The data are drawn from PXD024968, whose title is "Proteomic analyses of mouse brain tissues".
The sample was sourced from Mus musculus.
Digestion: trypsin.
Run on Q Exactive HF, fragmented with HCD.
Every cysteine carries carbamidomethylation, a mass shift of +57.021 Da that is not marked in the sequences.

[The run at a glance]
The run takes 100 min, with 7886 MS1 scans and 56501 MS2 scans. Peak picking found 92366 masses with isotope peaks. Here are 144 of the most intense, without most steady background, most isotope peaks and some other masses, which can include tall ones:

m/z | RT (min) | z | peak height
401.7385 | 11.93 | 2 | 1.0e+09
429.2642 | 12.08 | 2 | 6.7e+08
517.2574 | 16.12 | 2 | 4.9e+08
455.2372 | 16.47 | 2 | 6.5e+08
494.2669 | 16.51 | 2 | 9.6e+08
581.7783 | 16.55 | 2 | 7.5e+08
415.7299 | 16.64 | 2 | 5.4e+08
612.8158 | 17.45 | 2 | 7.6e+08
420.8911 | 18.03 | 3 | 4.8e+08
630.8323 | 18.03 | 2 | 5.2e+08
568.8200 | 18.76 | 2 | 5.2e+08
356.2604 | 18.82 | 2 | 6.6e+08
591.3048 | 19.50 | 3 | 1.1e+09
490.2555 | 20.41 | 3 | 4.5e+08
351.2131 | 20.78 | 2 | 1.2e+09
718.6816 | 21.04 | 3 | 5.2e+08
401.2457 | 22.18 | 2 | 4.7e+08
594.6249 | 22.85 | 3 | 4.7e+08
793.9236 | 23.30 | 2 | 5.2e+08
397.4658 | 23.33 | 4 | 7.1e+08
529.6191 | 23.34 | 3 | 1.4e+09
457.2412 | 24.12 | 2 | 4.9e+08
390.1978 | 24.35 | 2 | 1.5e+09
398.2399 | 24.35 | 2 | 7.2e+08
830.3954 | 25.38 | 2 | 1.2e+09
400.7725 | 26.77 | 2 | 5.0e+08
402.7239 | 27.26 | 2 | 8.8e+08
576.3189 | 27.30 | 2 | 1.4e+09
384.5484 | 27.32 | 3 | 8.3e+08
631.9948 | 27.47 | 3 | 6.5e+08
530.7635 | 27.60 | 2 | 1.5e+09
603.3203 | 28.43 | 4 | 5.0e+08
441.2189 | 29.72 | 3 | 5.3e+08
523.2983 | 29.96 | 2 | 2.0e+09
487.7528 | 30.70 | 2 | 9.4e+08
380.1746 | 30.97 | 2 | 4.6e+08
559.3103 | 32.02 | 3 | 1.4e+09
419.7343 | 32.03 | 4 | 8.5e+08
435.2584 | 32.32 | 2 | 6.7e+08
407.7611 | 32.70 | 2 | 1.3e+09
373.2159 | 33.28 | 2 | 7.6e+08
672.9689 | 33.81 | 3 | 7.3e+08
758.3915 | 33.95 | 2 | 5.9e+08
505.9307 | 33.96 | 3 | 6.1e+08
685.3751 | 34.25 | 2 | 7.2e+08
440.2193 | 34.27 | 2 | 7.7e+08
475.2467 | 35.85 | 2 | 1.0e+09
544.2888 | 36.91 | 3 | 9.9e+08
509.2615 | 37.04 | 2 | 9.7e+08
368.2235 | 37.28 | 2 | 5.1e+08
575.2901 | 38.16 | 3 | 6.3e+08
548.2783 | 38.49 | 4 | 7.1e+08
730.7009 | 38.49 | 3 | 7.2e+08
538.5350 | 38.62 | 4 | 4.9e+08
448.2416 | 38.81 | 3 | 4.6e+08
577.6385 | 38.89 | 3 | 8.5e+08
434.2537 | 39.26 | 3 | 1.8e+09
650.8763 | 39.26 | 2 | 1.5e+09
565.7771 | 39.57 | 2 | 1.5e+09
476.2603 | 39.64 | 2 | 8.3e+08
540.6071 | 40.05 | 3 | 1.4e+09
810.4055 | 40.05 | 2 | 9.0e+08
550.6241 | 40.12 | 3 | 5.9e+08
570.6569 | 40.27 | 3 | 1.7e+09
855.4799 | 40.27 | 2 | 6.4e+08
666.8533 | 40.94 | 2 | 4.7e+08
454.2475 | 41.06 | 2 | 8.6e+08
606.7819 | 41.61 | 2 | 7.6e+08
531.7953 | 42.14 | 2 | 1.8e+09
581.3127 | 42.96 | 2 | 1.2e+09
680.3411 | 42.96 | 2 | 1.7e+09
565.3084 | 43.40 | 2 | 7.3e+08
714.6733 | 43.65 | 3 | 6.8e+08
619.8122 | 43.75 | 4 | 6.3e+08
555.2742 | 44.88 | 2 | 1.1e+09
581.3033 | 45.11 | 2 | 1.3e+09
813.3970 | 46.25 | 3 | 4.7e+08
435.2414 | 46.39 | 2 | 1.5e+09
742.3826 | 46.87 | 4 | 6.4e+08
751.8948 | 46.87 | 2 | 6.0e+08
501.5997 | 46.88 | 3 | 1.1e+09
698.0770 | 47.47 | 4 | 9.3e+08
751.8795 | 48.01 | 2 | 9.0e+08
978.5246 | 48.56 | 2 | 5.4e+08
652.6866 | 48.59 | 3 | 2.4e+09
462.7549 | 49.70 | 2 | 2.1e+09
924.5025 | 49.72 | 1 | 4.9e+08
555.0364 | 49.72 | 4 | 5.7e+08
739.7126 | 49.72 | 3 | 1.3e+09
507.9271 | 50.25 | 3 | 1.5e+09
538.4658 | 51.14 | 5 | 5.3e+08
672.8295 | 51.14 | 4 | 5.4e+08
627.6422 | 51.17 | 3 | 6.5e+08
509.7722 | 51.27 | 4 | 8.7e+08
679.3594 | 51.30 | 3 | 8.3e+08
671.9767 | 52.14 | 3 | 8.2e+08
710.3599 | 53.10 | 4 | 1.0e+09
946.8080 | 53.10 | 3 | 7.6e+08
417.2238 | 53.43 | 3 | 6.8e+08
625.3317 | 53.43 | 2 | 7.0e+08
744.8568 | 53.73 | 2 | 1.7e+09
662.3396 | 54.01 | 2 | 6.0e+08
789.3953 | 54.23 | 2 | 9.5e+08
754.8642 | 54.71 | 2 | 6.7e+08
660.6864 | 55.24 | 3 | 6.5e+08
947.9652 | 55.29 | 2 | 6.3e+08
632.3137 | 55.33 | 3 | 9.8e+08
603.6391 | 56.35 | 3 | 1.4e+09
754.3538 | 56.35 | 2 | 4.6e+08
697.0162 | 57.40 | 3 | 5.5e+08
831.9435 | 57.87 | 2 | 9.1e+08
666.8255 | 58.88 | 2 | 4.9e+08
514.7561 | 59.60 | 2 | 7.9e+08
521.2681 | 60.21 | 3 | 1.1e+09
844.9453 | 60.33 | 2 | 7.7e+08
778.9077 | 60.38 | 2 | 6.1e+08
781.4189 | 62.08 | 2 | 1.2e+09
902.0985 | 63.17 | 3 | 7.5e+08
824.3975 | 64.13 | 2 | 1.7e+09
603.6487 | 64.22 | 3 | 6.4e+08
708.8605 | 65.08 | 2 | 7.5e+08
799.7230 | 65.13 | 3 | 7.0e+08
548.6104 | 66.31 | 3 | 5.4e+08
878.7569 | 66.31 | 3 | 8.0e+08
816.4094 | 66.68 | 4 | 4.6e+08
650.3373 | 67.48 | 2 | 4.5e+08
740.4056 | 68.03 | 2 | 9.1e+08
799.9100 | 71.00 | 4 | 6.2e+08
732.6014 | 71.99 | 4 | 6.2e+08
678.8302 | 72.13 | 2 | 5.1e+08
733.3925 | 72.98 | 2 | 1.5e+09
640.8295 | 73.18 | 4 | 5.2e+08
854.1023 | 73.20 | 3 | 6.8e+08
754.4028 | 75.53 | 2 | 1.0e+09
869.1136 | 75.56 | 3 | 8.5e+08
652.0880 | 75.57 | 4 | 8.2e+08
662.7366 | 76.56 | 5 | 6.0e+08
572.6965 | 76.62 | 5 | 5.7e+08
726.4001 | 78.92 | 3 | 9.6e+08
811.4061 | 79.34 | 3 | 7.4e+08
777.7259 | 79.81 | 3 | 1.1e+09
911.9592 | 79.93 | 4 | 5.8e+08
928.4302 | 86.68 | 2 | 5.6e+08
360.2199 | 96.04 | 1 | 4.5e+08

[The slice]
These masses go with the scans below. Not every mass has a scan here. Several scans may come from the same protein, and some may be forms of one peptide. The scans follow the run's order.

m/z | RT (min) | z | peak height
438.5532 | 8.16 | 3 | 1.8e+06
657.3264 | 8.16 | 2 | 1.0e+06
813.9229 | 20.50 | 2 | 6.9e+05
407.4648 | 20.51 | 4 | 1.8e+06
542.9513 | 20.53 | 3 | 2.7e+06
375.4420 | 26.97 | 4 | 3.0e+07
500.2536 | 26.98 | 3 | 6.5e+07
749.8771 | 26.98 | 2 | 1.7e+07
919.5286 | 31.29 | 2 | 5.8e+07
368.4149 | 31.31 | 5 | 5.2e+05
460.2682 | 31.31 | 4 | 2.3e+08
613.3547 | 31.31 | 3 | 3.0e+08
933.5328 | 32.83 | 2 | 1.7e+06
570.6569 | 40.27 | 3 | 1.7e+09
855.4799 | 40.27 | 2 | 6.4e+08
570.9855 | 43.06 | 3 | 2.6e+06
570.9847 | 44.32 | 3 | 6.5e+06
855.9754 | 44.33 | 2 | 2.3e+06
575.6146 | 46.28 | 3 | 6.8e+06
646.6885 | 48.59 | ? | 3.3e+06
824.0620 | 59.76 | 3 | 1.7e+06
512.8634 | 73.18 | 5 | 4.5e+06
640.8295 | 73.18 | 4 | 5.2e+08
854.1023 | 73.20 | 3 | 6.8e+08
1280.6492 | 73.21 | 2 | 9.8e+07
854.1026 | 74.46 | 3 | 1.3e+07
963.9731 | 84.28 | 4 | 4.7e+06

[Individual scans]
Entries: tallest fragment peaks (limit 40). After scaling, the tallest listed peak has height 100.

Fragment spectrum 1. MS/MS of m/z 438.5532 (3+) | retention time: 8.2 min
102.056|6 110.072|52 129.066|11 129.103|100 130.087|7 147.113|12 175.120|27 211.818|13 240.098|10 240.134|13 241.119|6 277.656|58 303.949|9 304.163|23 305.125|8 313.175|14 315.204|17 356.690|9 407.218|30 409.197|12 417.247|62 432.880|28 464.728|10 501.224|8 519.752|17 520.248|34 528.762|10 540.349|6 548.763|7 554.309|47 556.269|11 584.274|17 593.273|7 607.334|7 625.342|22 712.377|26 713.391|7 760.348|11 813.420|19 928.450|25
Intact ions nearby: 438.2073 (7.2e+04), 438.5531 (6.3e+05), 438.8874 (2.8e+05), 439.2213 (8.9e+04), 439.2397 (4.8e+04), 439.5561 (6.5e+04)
Rank 1: KEQDTSAHLER
Est. probability: 99%
Identified fragments:
m/z 102.056: Imm-E
m/z 110.072: Imm-H
m/z 175.120: y1+
m/z 240.134: b2-H2O+
m/z 241.119: b2-NH3+
m/z 277.656: y4++
m/z 304.163: y2+
m/z 313.175: y5++
m/z 356.690: y6++
m/z 407.218: y7++
m/z 417.247: y3+
m/z 432.880: prec-NH3+++
m/z 464.728: y8++
m/z 501.224: b4+
m/z 519.752: y9-H2O++
m/z 520.248: y9-NH3++
m/z 528.762: y9++
m/z 554.309: y4+
m/z 584.274: b5-H2O+
m/z 593.273: y10++
m/z 607.334: y5-H2O+
m/z 625.342: y5+
m/z 712.377: y6+
m/z 760.348: b7+
m/z 813.420: y7+
m/z 928.450: y8+

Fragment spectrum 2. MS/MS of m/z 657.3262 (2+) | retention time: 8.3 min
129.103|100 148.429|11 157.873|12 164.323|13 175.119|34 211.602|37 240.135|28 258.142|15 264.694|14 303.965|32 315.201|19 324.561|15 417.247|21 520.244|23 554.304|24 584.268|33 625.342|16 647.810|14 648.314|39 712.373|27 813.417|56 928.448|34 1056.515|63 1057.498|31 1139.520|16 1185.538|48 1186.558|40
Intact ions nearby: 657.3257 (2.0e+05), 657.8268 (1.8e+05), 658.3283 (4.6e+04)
The same neutral mass as scan 1, at another charge and at about the same time. The peaks in common include that scan's y1+, y3+, y4+, y5+, y6+, y7+ and y8+.
Rank 1: KEQDTSAHLER
Est. probability: 99%
Identified fragments:
m/z 175.119: y1+
m/z 240.135: b2-H2O+
m/z 258.142: b2+
m/z 417.247: y3+
m/z 520.244: y9-NH3++
m/z 554.304: y4+
m/z 584.268: b5-H2O+
m/z 625.342: y5+
m/z 648.314: prec-H2O++
m/z 712.373: y6+
m/z 813.417: y7+
m/z 928.448: y8+
m/z 1056.515: y9+
m/z 1139.520: b10+
m/z 1185.538: y10+

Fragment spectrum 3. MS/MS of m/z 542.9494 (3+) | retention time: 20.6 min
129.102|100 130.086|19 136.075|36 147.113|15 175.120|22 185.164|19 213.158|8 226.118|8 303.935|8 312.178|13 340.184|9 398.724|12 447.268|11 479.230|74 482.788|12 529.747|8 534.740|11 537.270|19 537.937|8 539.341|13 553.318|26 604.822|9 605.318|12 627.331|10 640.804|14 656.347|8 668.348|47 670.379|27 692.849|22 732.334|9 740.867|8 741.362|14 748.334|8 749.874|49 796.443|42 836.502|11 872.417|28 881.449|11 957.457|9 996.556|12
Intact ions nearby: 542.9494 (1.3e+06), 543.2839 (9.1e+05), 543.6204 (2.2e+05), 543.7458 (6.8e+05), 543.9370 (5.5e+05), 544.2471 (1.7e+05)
Rank 1: KNMEQTVKDLQHR
Est. probability: 99%
Identified fragments:
m/z 175.120: y1+
m/z 226.118: b2-NH3+
m/z 312.178: y2+
m/z 398.724: y6++
m/z 537.270: prec-NH3+++
m/z 553.318: y4+
m/z 627.331: y10++
m/z 668.348: y5+
m/z 692.849: y11++
m/z 732.334: b6+
m/z 740.867: y12-H2O++
m/z 741.362: y12-NH3++
m/z 749.874: y12++
m/z 796.443: y6+
m/z 996.556: y8+

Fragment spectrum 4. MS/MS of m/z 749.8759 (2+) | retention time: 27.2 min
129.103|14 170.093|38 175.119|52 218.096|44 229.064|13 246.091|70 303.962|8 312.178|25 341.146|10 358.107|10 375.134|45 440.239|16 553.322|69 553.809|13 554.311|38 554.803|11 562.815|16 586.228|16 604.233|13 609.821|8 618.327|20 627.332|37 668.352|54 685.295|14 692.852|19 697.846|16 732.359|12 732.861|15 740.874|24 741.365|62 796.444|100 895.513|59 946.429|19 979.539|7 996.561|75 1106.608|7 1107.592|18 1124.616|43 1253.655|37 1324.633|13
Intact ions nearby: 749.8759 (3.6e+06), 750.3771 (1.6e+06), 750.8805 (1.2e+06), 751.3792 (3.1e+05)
Relative to scan 3, this peptide measures about 128.09 Da lighter. Shared peaks include that scan's y1+, y2+, y4+, y5+, y6+, y8+, y10++ and y11++.
Rank 1: NMEQTVKDLQHR
Est. probability: 99%
Identified fragments:
m/z 175.119: y1+
m/z 218.096: a2+
m/z 229.064: b2-NH3+
m/z 246.091: b2+
m/z 312.178: y2+
m/z 358.107: b3-NH3+
m/z 375.134: b3+
m/z 440.239: y3+
m/z 553.322: y4+
m/z 553.809: y9-H2O++
m/z 562.815: y9++
m/z 586.228: b5-H2O+
m/z 618.327: y10-H2O++
m/z 627.332: y10++
m/z 668.352: y5+
m/z 685.295: b6-H2O+
m/z 692.852: y11++
m/z 740.874: prec-H2O++
m/z 741.365: prec-NH3++
m/z 796.444: y6+
m/z 895.513: y7+
m/z 946.429: b8+
m/z 979.539: y8-NH3+
m/z 996.561: y8+
m/z 1106.608: y9-H2O+
m/z 1107.592: y9-NH3+
m/z 1124.616: y9+
m/z 1253.655: y10+
m/z 1324.633: b11+

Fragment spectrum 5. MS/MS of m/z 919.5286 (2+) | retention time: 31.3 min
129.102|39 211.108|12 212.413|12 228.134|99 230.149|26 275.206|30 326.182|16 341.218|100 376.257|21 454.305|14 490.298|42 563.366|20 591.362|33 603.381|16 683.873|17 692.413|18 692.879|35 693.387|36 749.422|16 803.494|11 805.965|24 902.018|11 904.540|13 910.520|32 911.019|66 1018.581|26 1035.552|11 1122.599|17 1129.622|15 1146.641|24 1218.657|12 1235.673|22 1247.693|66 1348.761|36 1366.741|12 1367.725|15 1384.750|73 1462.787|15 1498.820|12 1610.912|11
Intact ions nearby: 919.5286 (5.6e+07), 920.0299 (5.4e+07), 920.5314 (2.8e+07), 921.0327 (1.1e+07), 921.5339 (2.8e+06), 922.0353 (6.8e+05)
Rank 1: VQLLHTQNTSLINTKK
Est. probability: 99%
Identified fragments:
m/z 129.102: y1-H2O+
m/z 211.108: b2-NH3+
m/z 228.134: b2+
m/z 230.149: int. TK
m/z 275.206: y2+
m/z 341.218: b3+
m/z 376.257: y3+
m/z 454.305: b4+
m/z 490.298: y4+
m/z 563.366: a5+
m/z 591.362: b5+
m/z 603.381: y5+
m/z 683.873: y12-H2O++
m/z 692.413: b6+
m/z 692.879: y12++
m/z 693.387: y12++ isotope
m/z 749.422: y13++
m/z 803.494: y7+
m/z 805.965: y14++
m/z 904.540: y8+
m/z 910.520: prec-H2O++
m/z 911.019: prec-NH3++
m/z 1018.581: y9+
m/z 1035.552: b9+
m/z 1122.599: b10+
m/z 1129.622: y10-NH3+
m/z 1146.641: y10+
m/z 1218.657: b11-NH3+
m/z 1235.673: b11+
m/z 1247.693: y11+
m/z 1348.761: b12+
m/z 1366.741: y12-H2O+
m/z 1367.725: y12-NH3+
m/z 1384.750: y12+
m/z 1462.787: b13+
m/z 1610.912: y14+

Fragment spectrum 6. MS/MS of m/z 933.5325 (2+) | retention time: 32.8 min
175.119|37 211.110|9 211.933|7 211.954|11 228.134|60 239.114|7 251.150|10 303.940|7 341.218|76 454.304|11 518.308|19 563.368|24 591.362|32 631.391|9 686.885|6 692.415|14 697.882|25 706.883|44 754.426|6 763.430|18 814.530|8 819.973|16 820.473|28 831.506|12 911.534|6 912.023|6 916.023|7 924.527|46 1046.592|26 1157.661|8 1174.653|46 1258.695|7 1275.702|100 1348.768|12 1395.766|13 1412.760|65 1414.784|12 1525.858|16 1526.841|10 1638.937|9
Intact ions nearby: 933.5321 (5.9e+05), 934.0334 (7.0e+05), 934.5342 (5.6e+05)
Against scan 5, the neutral mass is about 28.01 Da heavier. Shared peaks include scan 5's b2+, b3+, b4+, b5+, b6+ and b12+. Shifted by that mass: that scan's y5+ to 631.391, y7+ to 831.506, y9+ to 1046.592, y10+ to 1174.653, y11+ to 1275.702.
Rank 1: VQLLHTQNTSLINT[Formyl]KK
Est. probability: 60%
Also possible: VQLLHTQNTSLINTK[Formyl]K (confidence 20%)
Identified fragments, taking the likeliest candidate:
m/z 211.110: b2-NH3+
m/z 228.134: b2+
m/z 239.114: int. HT
m/z 251.150: int. LH
m/z 341.218: b3+
m/z 454.304: b4+
m/z 563.368: a5+
m/z 591.362: b5+
m/z 631.391: y5+
m/z 692.415: b6+
m/z 697.882: y12-H2O++
m/z 706.883: y12++
m/z 754.426: y13-H2O++
m/z 763.430: y13++
m/z 819.973: y14++
m/z 820.473: b7+
m/z 831.506: y7+
m/z 924.527: prec-H2O++
m/z 1046.592: y9+
m/z 1174.653: y10+
m/z 1258.695: y11-NH3+
m/z 1275.702: y11+
m/z 1348.768: b12+
m/z 1412.760: y12+
m/z 1525.858: y13+
m/z 1638.937: y14+

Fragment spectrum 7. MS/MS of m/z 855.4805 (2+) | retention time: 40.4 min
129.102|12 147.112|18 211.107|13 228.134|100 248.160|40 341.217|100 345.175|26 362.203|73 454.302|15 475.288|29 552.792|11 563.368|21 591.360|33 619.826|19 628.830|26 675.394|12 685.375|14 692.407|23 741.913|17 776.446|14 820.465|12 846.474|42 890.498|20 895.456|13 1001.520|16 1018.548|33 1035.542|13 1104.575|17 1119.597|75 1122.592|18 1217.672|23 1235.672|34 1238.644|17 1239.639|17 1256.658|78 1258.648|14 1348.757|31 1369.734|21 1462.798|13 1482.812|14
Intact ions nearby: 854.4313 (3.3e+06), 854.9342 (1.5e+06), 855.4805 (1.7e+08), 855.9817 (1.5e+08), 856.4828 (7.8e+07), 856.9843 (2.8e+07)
Compared with scan 5, the neutral mass is about 128.10 Da lighter. Recurring here: that scan's b4+, b5+, b6+, b9+, b10+, b11+, b12+ and b13+. Moved by the same mass: scan 5's y2+ to 147.112 (y1+ here), y3+ to 248.160 (y2+ here), y4+ to 362.203 (y3+ here), y5+ to 475.288 (y4+ here), y7+ to 675.394 (y6+ here).
Rank 1: VQLLHTQNTSLINTK
Est. probability: 99%
Identified fragments:
m/z 129.102: y1-H2O+
m/z 147.112: y1+
m/z 211.107: b2-NH3+
m/z 228.134: b2+
m/z 248.160: y2+
m/z 341.217: b3+
m/z 345.175: y3-NH3+
m/z 362.203: y3+
m/z 454.302: b4+
m/z 475.288: y4+
m/z 552.792: b10-H2O++
m/z 563.368: a5+
m/z 591.360: b5+
m/z 619.826: y11-H2O++
m/z 628.830: y11++
m/z 675.394: y6+
m/z 685.375: y12++
m/z 692.407: b6+
m/z 741.913: y13++
m/z 776.446: y7+
m/z 820.465: b7+
m/z 846.474: prec-H2O++
m/z 890.498: y8+
m/z 1001.520: y9-NH3+
m/z 1018.548: y9+
m/z 1035.542: b9+
m/z 1104.575: b10-H2O+
m/z 1119.597: y10+
m/z 1122.592: b10+
m/z 1217.672: b11-H2O+
m/z 1235.672: b11+
m/z 1238.644: y11-H2O+
m/z 1239.639: y11-NH3+
m/z 1256.658: y11+
m/z 1348.757: b12+
m/z 1369.734: y12+
m/z 1462.798: b13+
m/z 1482.812: y13+

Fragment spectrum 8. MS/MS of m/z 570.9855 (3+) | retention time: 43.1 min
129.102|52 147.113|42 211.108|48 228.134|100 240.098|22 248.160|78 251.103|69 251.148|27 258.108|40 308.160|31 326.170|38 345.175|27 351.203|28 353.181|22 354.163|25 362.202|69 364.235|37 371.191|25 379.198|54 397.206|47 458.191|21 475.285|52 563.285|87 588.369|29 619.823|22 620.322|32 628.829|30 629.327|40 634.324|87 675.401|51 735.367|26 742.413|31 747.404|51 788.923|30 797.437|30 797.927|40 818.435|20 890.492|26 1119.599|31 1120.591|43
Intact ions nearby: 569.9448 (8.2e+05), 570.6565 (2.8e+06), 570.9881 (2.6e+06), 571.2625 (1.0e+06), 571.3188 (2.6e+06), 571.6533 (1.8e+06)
Compared with scan 7, this peptide measures about 0.99 Da heavier. Shared peaks include scan 7's b2+, y1+, y2+, y3+, y4+, y6+ and y8+. Moved by the same mass, divided by the ion's charge: that scan's y10+ to 1120.591, y11++ to 629.327, y13++ to 742.413.
Rank 1: VQLLHTQ[Deamidated]NTSLINTK
Est. probability: 75%
Also possible: VQLLHTQNTSLINTK picked at isotope +1 (confidence 10%)
Identified fragments, taking the likeliest candidate:
m/z 129.102: y1-H2O+
m/z 147.113: y1+
m/z 211.108: b2-NH3+
m/z 228.134: b2+
m/z 248.160: y2+
m/z 251.148: int. LH
m/z 345.175: y3-NH3+
m/z 362.202: y3+
m/z 364.235: int. LLH
m/z 475.285: y4+
m/z 588.369: y5+
m/z 620.322: y11-H2O++
m/z 629.327: y11++
m/z 675.401: y6+
m/z 742.413: y13++
m/z 797.437: y14-H2O++
m/z 797.927: y14-NH3++
m/z 890.492: y8+
m/z 1120.591: y10+

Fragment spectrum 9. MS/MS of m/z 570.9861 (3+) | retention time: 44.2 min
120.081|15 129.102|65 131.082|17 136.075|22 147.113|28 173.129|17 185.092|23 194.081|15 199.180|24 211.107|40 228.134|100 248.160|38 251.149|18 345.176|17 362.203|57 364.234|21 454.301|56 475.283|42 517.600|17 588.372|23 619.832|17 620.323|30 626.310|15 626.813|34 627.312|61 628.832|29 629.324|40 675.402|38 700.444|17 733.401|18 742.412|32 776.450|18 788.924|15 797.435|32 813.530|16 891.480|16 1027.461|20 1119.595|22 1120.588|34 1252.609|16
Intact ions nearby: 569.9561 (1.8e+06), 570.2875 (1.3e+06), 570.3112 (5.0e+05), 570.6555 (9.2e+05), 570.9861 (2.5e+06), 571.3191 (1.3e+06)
Compared with scan 7, this peptide measures about 0.99 Da heavier. Recurring here: scan 7's b2+, b4+, y1+, y2+, y3+, y4+, y6+ and y7+. Moved by the same mass, divided by the ion's charge: that scan's y8+ to 891.480, y10+ to 1120.588, y11++ to 629.324, y13++ to 742.412.
Rank 1: VQLLHTQN[Deamidated]TSLINTK
Est. probability: 95%
Identified fragments:
m/z 129.102: y1-H2O+
m/z 147.113: y1+
m/z 211.107: b2-NH3+
m/z 228.134: b2+
m/z 248.160: y2+
m/z 251.149: int. LH
m/z 345.176: y3-NH3+
m/z 362.203: y3+
m/z 364.234: int. LLH
m/z 454.301: b4+
m/z 475.283: y4+
m/z 588.372: y5+
m/z 620.323: y11-H2O++
m/z 629.324: y11++
m/z 675.402: y6+
m/z 733.401: y13-H2O++
m/z 742.412: y13++
m/z 776.450: y7+
m/z 797.435: y14-H2O++
m/z 891.480: y8+
m/z 1120.588: y10+

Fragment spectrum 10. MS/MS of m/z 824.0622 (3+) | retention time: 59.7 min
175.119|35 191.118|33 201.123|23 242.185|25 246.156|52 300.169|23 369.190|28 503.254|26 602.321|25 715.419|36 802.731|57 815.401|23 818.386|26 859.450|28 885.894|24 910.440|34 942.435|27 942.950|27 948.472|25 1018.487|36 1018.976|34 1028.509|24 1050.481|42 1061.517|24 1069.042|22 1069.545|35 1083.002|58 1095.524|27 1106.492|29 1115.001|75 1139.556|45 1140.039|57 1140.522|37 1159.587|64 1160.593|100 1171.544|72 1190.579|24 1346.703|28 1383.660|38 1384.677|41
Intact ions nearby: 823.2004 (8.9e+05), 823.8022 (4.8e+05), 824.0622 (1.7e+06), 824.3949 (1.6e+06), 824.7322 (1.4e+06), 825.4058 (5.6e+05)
Rank 1: KLETDISQIQGEM[Oxidation]EDIVQEAR and a sodium ion in place of a proton (+21.982 Da), position not fixed by the fragments
Est. probability: 90%
Identified fragments:
m/z 175.119: y1+
m/z 242.185: b2+
m/z 246.156: y2+
m/z 503.254: y4+
m/z 602.321: y5+
m/z 715.419: y6+
m/z 802.731: prec-CH4SO+++
m/z 818.386: prec-NH3+++
m/z 885.894: y15++
m/z 910.440: y16-CH4SO++
m/z 942.435: y16++
m/z 1050.481: y18++
m/z 1083.002: y19-CH4SO++
m/z 1106.492: y19-NH3++
m/z 1115.001: y19++
m/z 1140.039: b20-NH3++
m/z 1171.544: y20++

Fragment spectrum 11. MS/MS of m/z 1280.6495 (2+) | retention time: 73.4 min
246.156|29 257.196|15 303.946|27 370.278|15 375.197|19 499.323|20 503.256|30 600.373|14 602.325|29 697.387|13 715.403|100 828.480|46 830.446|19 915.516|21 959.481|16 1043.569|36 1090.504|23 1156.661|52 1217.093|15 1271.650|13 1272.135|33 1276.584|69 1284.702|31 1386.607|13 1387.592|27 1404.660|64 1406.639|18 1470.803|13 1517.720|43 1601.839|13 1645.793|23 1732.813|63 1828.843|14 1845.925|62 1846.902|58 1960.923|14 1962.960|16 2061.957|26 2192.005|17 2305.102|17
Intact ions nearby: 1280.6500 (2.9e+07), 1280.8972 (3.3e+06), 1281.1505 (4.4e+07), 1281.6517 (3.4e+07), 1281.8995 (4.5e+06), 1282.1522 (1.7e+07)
Relative to scan 10, the neutral mass is about 90.12 Da heavier. The peaks in common include that scan's y2+, y4+ and y5+.
Rank 1: KKLETDISQIQGEMEDIVQEAR
Est. probability: 99%
Identified fragments:
m/z 246.156: y2+
m/z 257.196: b2+
m/z 370.278: b3+
m/z 375.197: y3+
m/z 499.323: b4+
m/z 503.256: y4+
m/z 600.373: b5+
m/z 602.325: y5+
m/z 697.387: b6-H2O+
m/z 715.403: b6+
m/z 828.480: b7+
m/z 830.446: y7+
m/z 915.516: b8+
m/z 959.481: y8+
m/z 1043.569: b9+
m/z 1090.504: y9+
m/z 1156.661: b10+
m/z 1271.650: prec-H2O++
m/z 1272.135: prec-NH3++
m/z 1276.584: y11+
m/z 1284.702: b11+
m/z 1386.607: y12-H2O+
m/z 1387.592: y12-NH3+
m/z 1404.660: y12+
m/z 1470.803: b13+
m/z 1517.720: y13+
m/z 1601.839: b14+
m/z 1645.793: y14+
m/z 1732.813: y15+
m/z 1828.843: b16-NH3+
m/z 1845.925: b16+
m/z 1960.923: y17+
m/z 2061.957: y18+

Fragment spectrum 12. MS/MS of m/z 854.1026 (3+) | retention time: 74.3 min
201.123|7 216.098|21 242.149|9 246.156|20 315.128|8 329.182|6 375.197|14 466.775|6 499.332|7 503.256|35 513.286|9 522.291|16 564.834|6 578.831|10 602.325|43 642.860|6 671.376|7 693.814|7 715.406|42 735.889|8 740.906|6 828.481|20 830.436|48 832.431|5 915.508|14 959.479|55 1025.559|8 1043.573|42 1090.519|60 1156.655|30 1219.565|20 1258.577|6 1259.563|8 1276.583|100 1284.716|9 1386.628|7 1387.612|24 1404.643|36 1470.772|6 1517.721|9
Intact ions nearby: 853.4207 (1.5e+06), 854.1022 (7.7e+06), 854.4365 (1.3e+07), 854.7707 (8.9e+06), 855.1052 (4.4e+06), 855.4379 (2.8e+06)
Same neutral mass as scan 11, at another charge. Recurring here: that scan's y4+, y5+, y7+, y8+, y9+, y11+, y12+ and y13+.
Rank 1: KKLETDISQIQGEMEDIVQEAR
Est. probability: 99%
Identified fragments:
m/z 201.123: int. IS
m/z 216.098: int. SQ
m/z 242.149: int. QI
m/z 246.156: y2+
m/z 315.128: int. QGE
m/z 329.182: int. ISQ
m/z 375.197: y3+
m/z 503.256: y4+
m/z 513.286: b9-H2O++
m/z 522.291: b9++
m/z 578.831: b10++
m/z 602.325: y5+
m/z 642.860: b11++
m/z 671.376: b12++
m/z 693.814: y12-H2O++
m/z 715.406: b6+
m/z 735.889: b13++
m/z 828.481: b7+
m/z 830.436: y7+
m/z 915.508: b8+
m/z 959.479: y8+
m/z 1025.559: b9-H2O+
m/z 1043.573: b9+
m/z 1090.519: y9+
m/z 1156.655: b10+
m/z 1219.565: y10+
m/z 1258.577: y11-H2O+
m/z 1259.563: y11-NH3+
m/z 1276.583: y11+
m/z 1284.716: b11+
m/z 1386.628: y12-H2O+
m/z 1387.612: y12-NH3+
m/z 1404.643: y12+
m/z 1470.772: b13+
m/z 1517.721: y13+

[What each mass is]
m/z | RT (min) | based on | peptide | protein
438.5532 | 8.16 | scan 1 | KEQDTSAHLER | Myh4 (or a close relative)
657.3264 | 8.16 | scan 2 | KEQDTSAHLER | Myh4 (or a close relative)
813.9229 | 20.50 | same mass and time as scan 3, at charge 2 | KNMEQTVKDLQHR | Myh4 (or a close relative)
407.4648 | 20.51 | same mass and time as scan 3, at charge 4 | KNMEQTVKDLQHR | Myh4 (or a close relative)
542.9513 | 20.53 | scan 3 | KNMEQTVKDLQHR | Myh4 (or a close relative)
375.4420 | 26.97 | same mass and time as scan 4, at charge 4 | NMEQTVKDLQHR | Myh4 (or a close relative)
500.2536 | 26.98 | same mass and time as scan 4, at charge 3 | NMEQTVKDLQHR | Myh4 (or a close relative)
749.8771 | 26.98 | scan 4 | NMEQTVKDLQHR | Myh4 (or a close relative)
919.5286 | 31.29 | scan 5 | VQLLHTQNTSLINTKK | Myh4 (or a close relative)
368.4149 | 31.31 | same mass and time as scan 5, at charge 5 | VQLLHTQNTSLINTKK | Myh4 (or a close relative)
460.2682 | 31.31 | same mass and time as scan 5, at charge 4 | VQLLHTQNTSLINTKK | Myh4 (or a close relative)
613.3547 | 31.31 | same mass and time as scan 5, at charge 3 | VQLLHTQNTSLINTKK | Myh4 (or a close relative)
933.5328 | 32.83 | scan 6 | VQLLHTQNTSLINT[Formyl]KK (uncertain) | Myh4 (or a close relative), if the peptide is right
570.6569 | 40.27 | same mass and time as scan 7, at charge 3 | VQLLHTQNTSLINTK | Myh4 (or a close relative)
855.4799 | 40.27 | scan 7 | VQLLHTQNTSLINTK | Myh4 (or a close relative)
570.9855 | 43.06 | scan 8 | VQLLHTQ[Deamidated]NTSLINTK (uncertain) | Myh4 (or a close relative)
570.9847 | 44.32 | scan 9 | VQLLHTQN[Deamidated]TSLINTK | Myh4 (or a close relative)
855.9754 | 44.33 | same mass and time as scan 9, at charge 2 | VQLLHTQN[Deamidated]TSLINTK | Myh4 (or a close relative)
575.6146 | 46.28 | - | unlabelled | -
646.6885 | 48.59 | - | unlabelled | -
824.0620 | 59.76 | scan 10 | KLETDISQIQGEM[Oxidation]EDIVQEAR plus a sodium ion in place of a proton (+21.982 Da), site not determined | Myh4 (or a close relative)
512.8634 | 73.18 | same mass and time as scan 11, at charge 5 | KKLETDISQIQGEMEDIVQEAR | Myh4 (or a close relative)
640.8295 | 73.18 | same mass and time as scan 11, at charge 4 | KKLETDISQIQGEMEDIVQEAR | Myh4 (or a close relative)
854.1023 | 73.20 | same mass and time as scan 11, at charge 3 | KKLETDISQIQGEMEDIVQEAR | Myh4 (or a close relative)
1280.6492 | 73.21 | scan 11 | KKLETDISQIQGEMEDIVQEAR | Myh4 (or a close relative)
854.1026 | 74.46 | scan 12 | KKLETDISQIQGEMEDIVQEAR | Myh4 (or a close relative)
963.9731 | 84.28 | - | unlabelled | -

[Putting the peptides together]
- Scans 1, 2, 3, 4, 5, 7, 8, 9, 10, 11 and 12: 7 peptides of Myosin-4 (Myh4, Q5SX39). These scans cover residues 1717-1753, 1775-1785 and 1788-1800 of its 1939 residues. Each could also come from a close relative. Scan 6 may belong here too.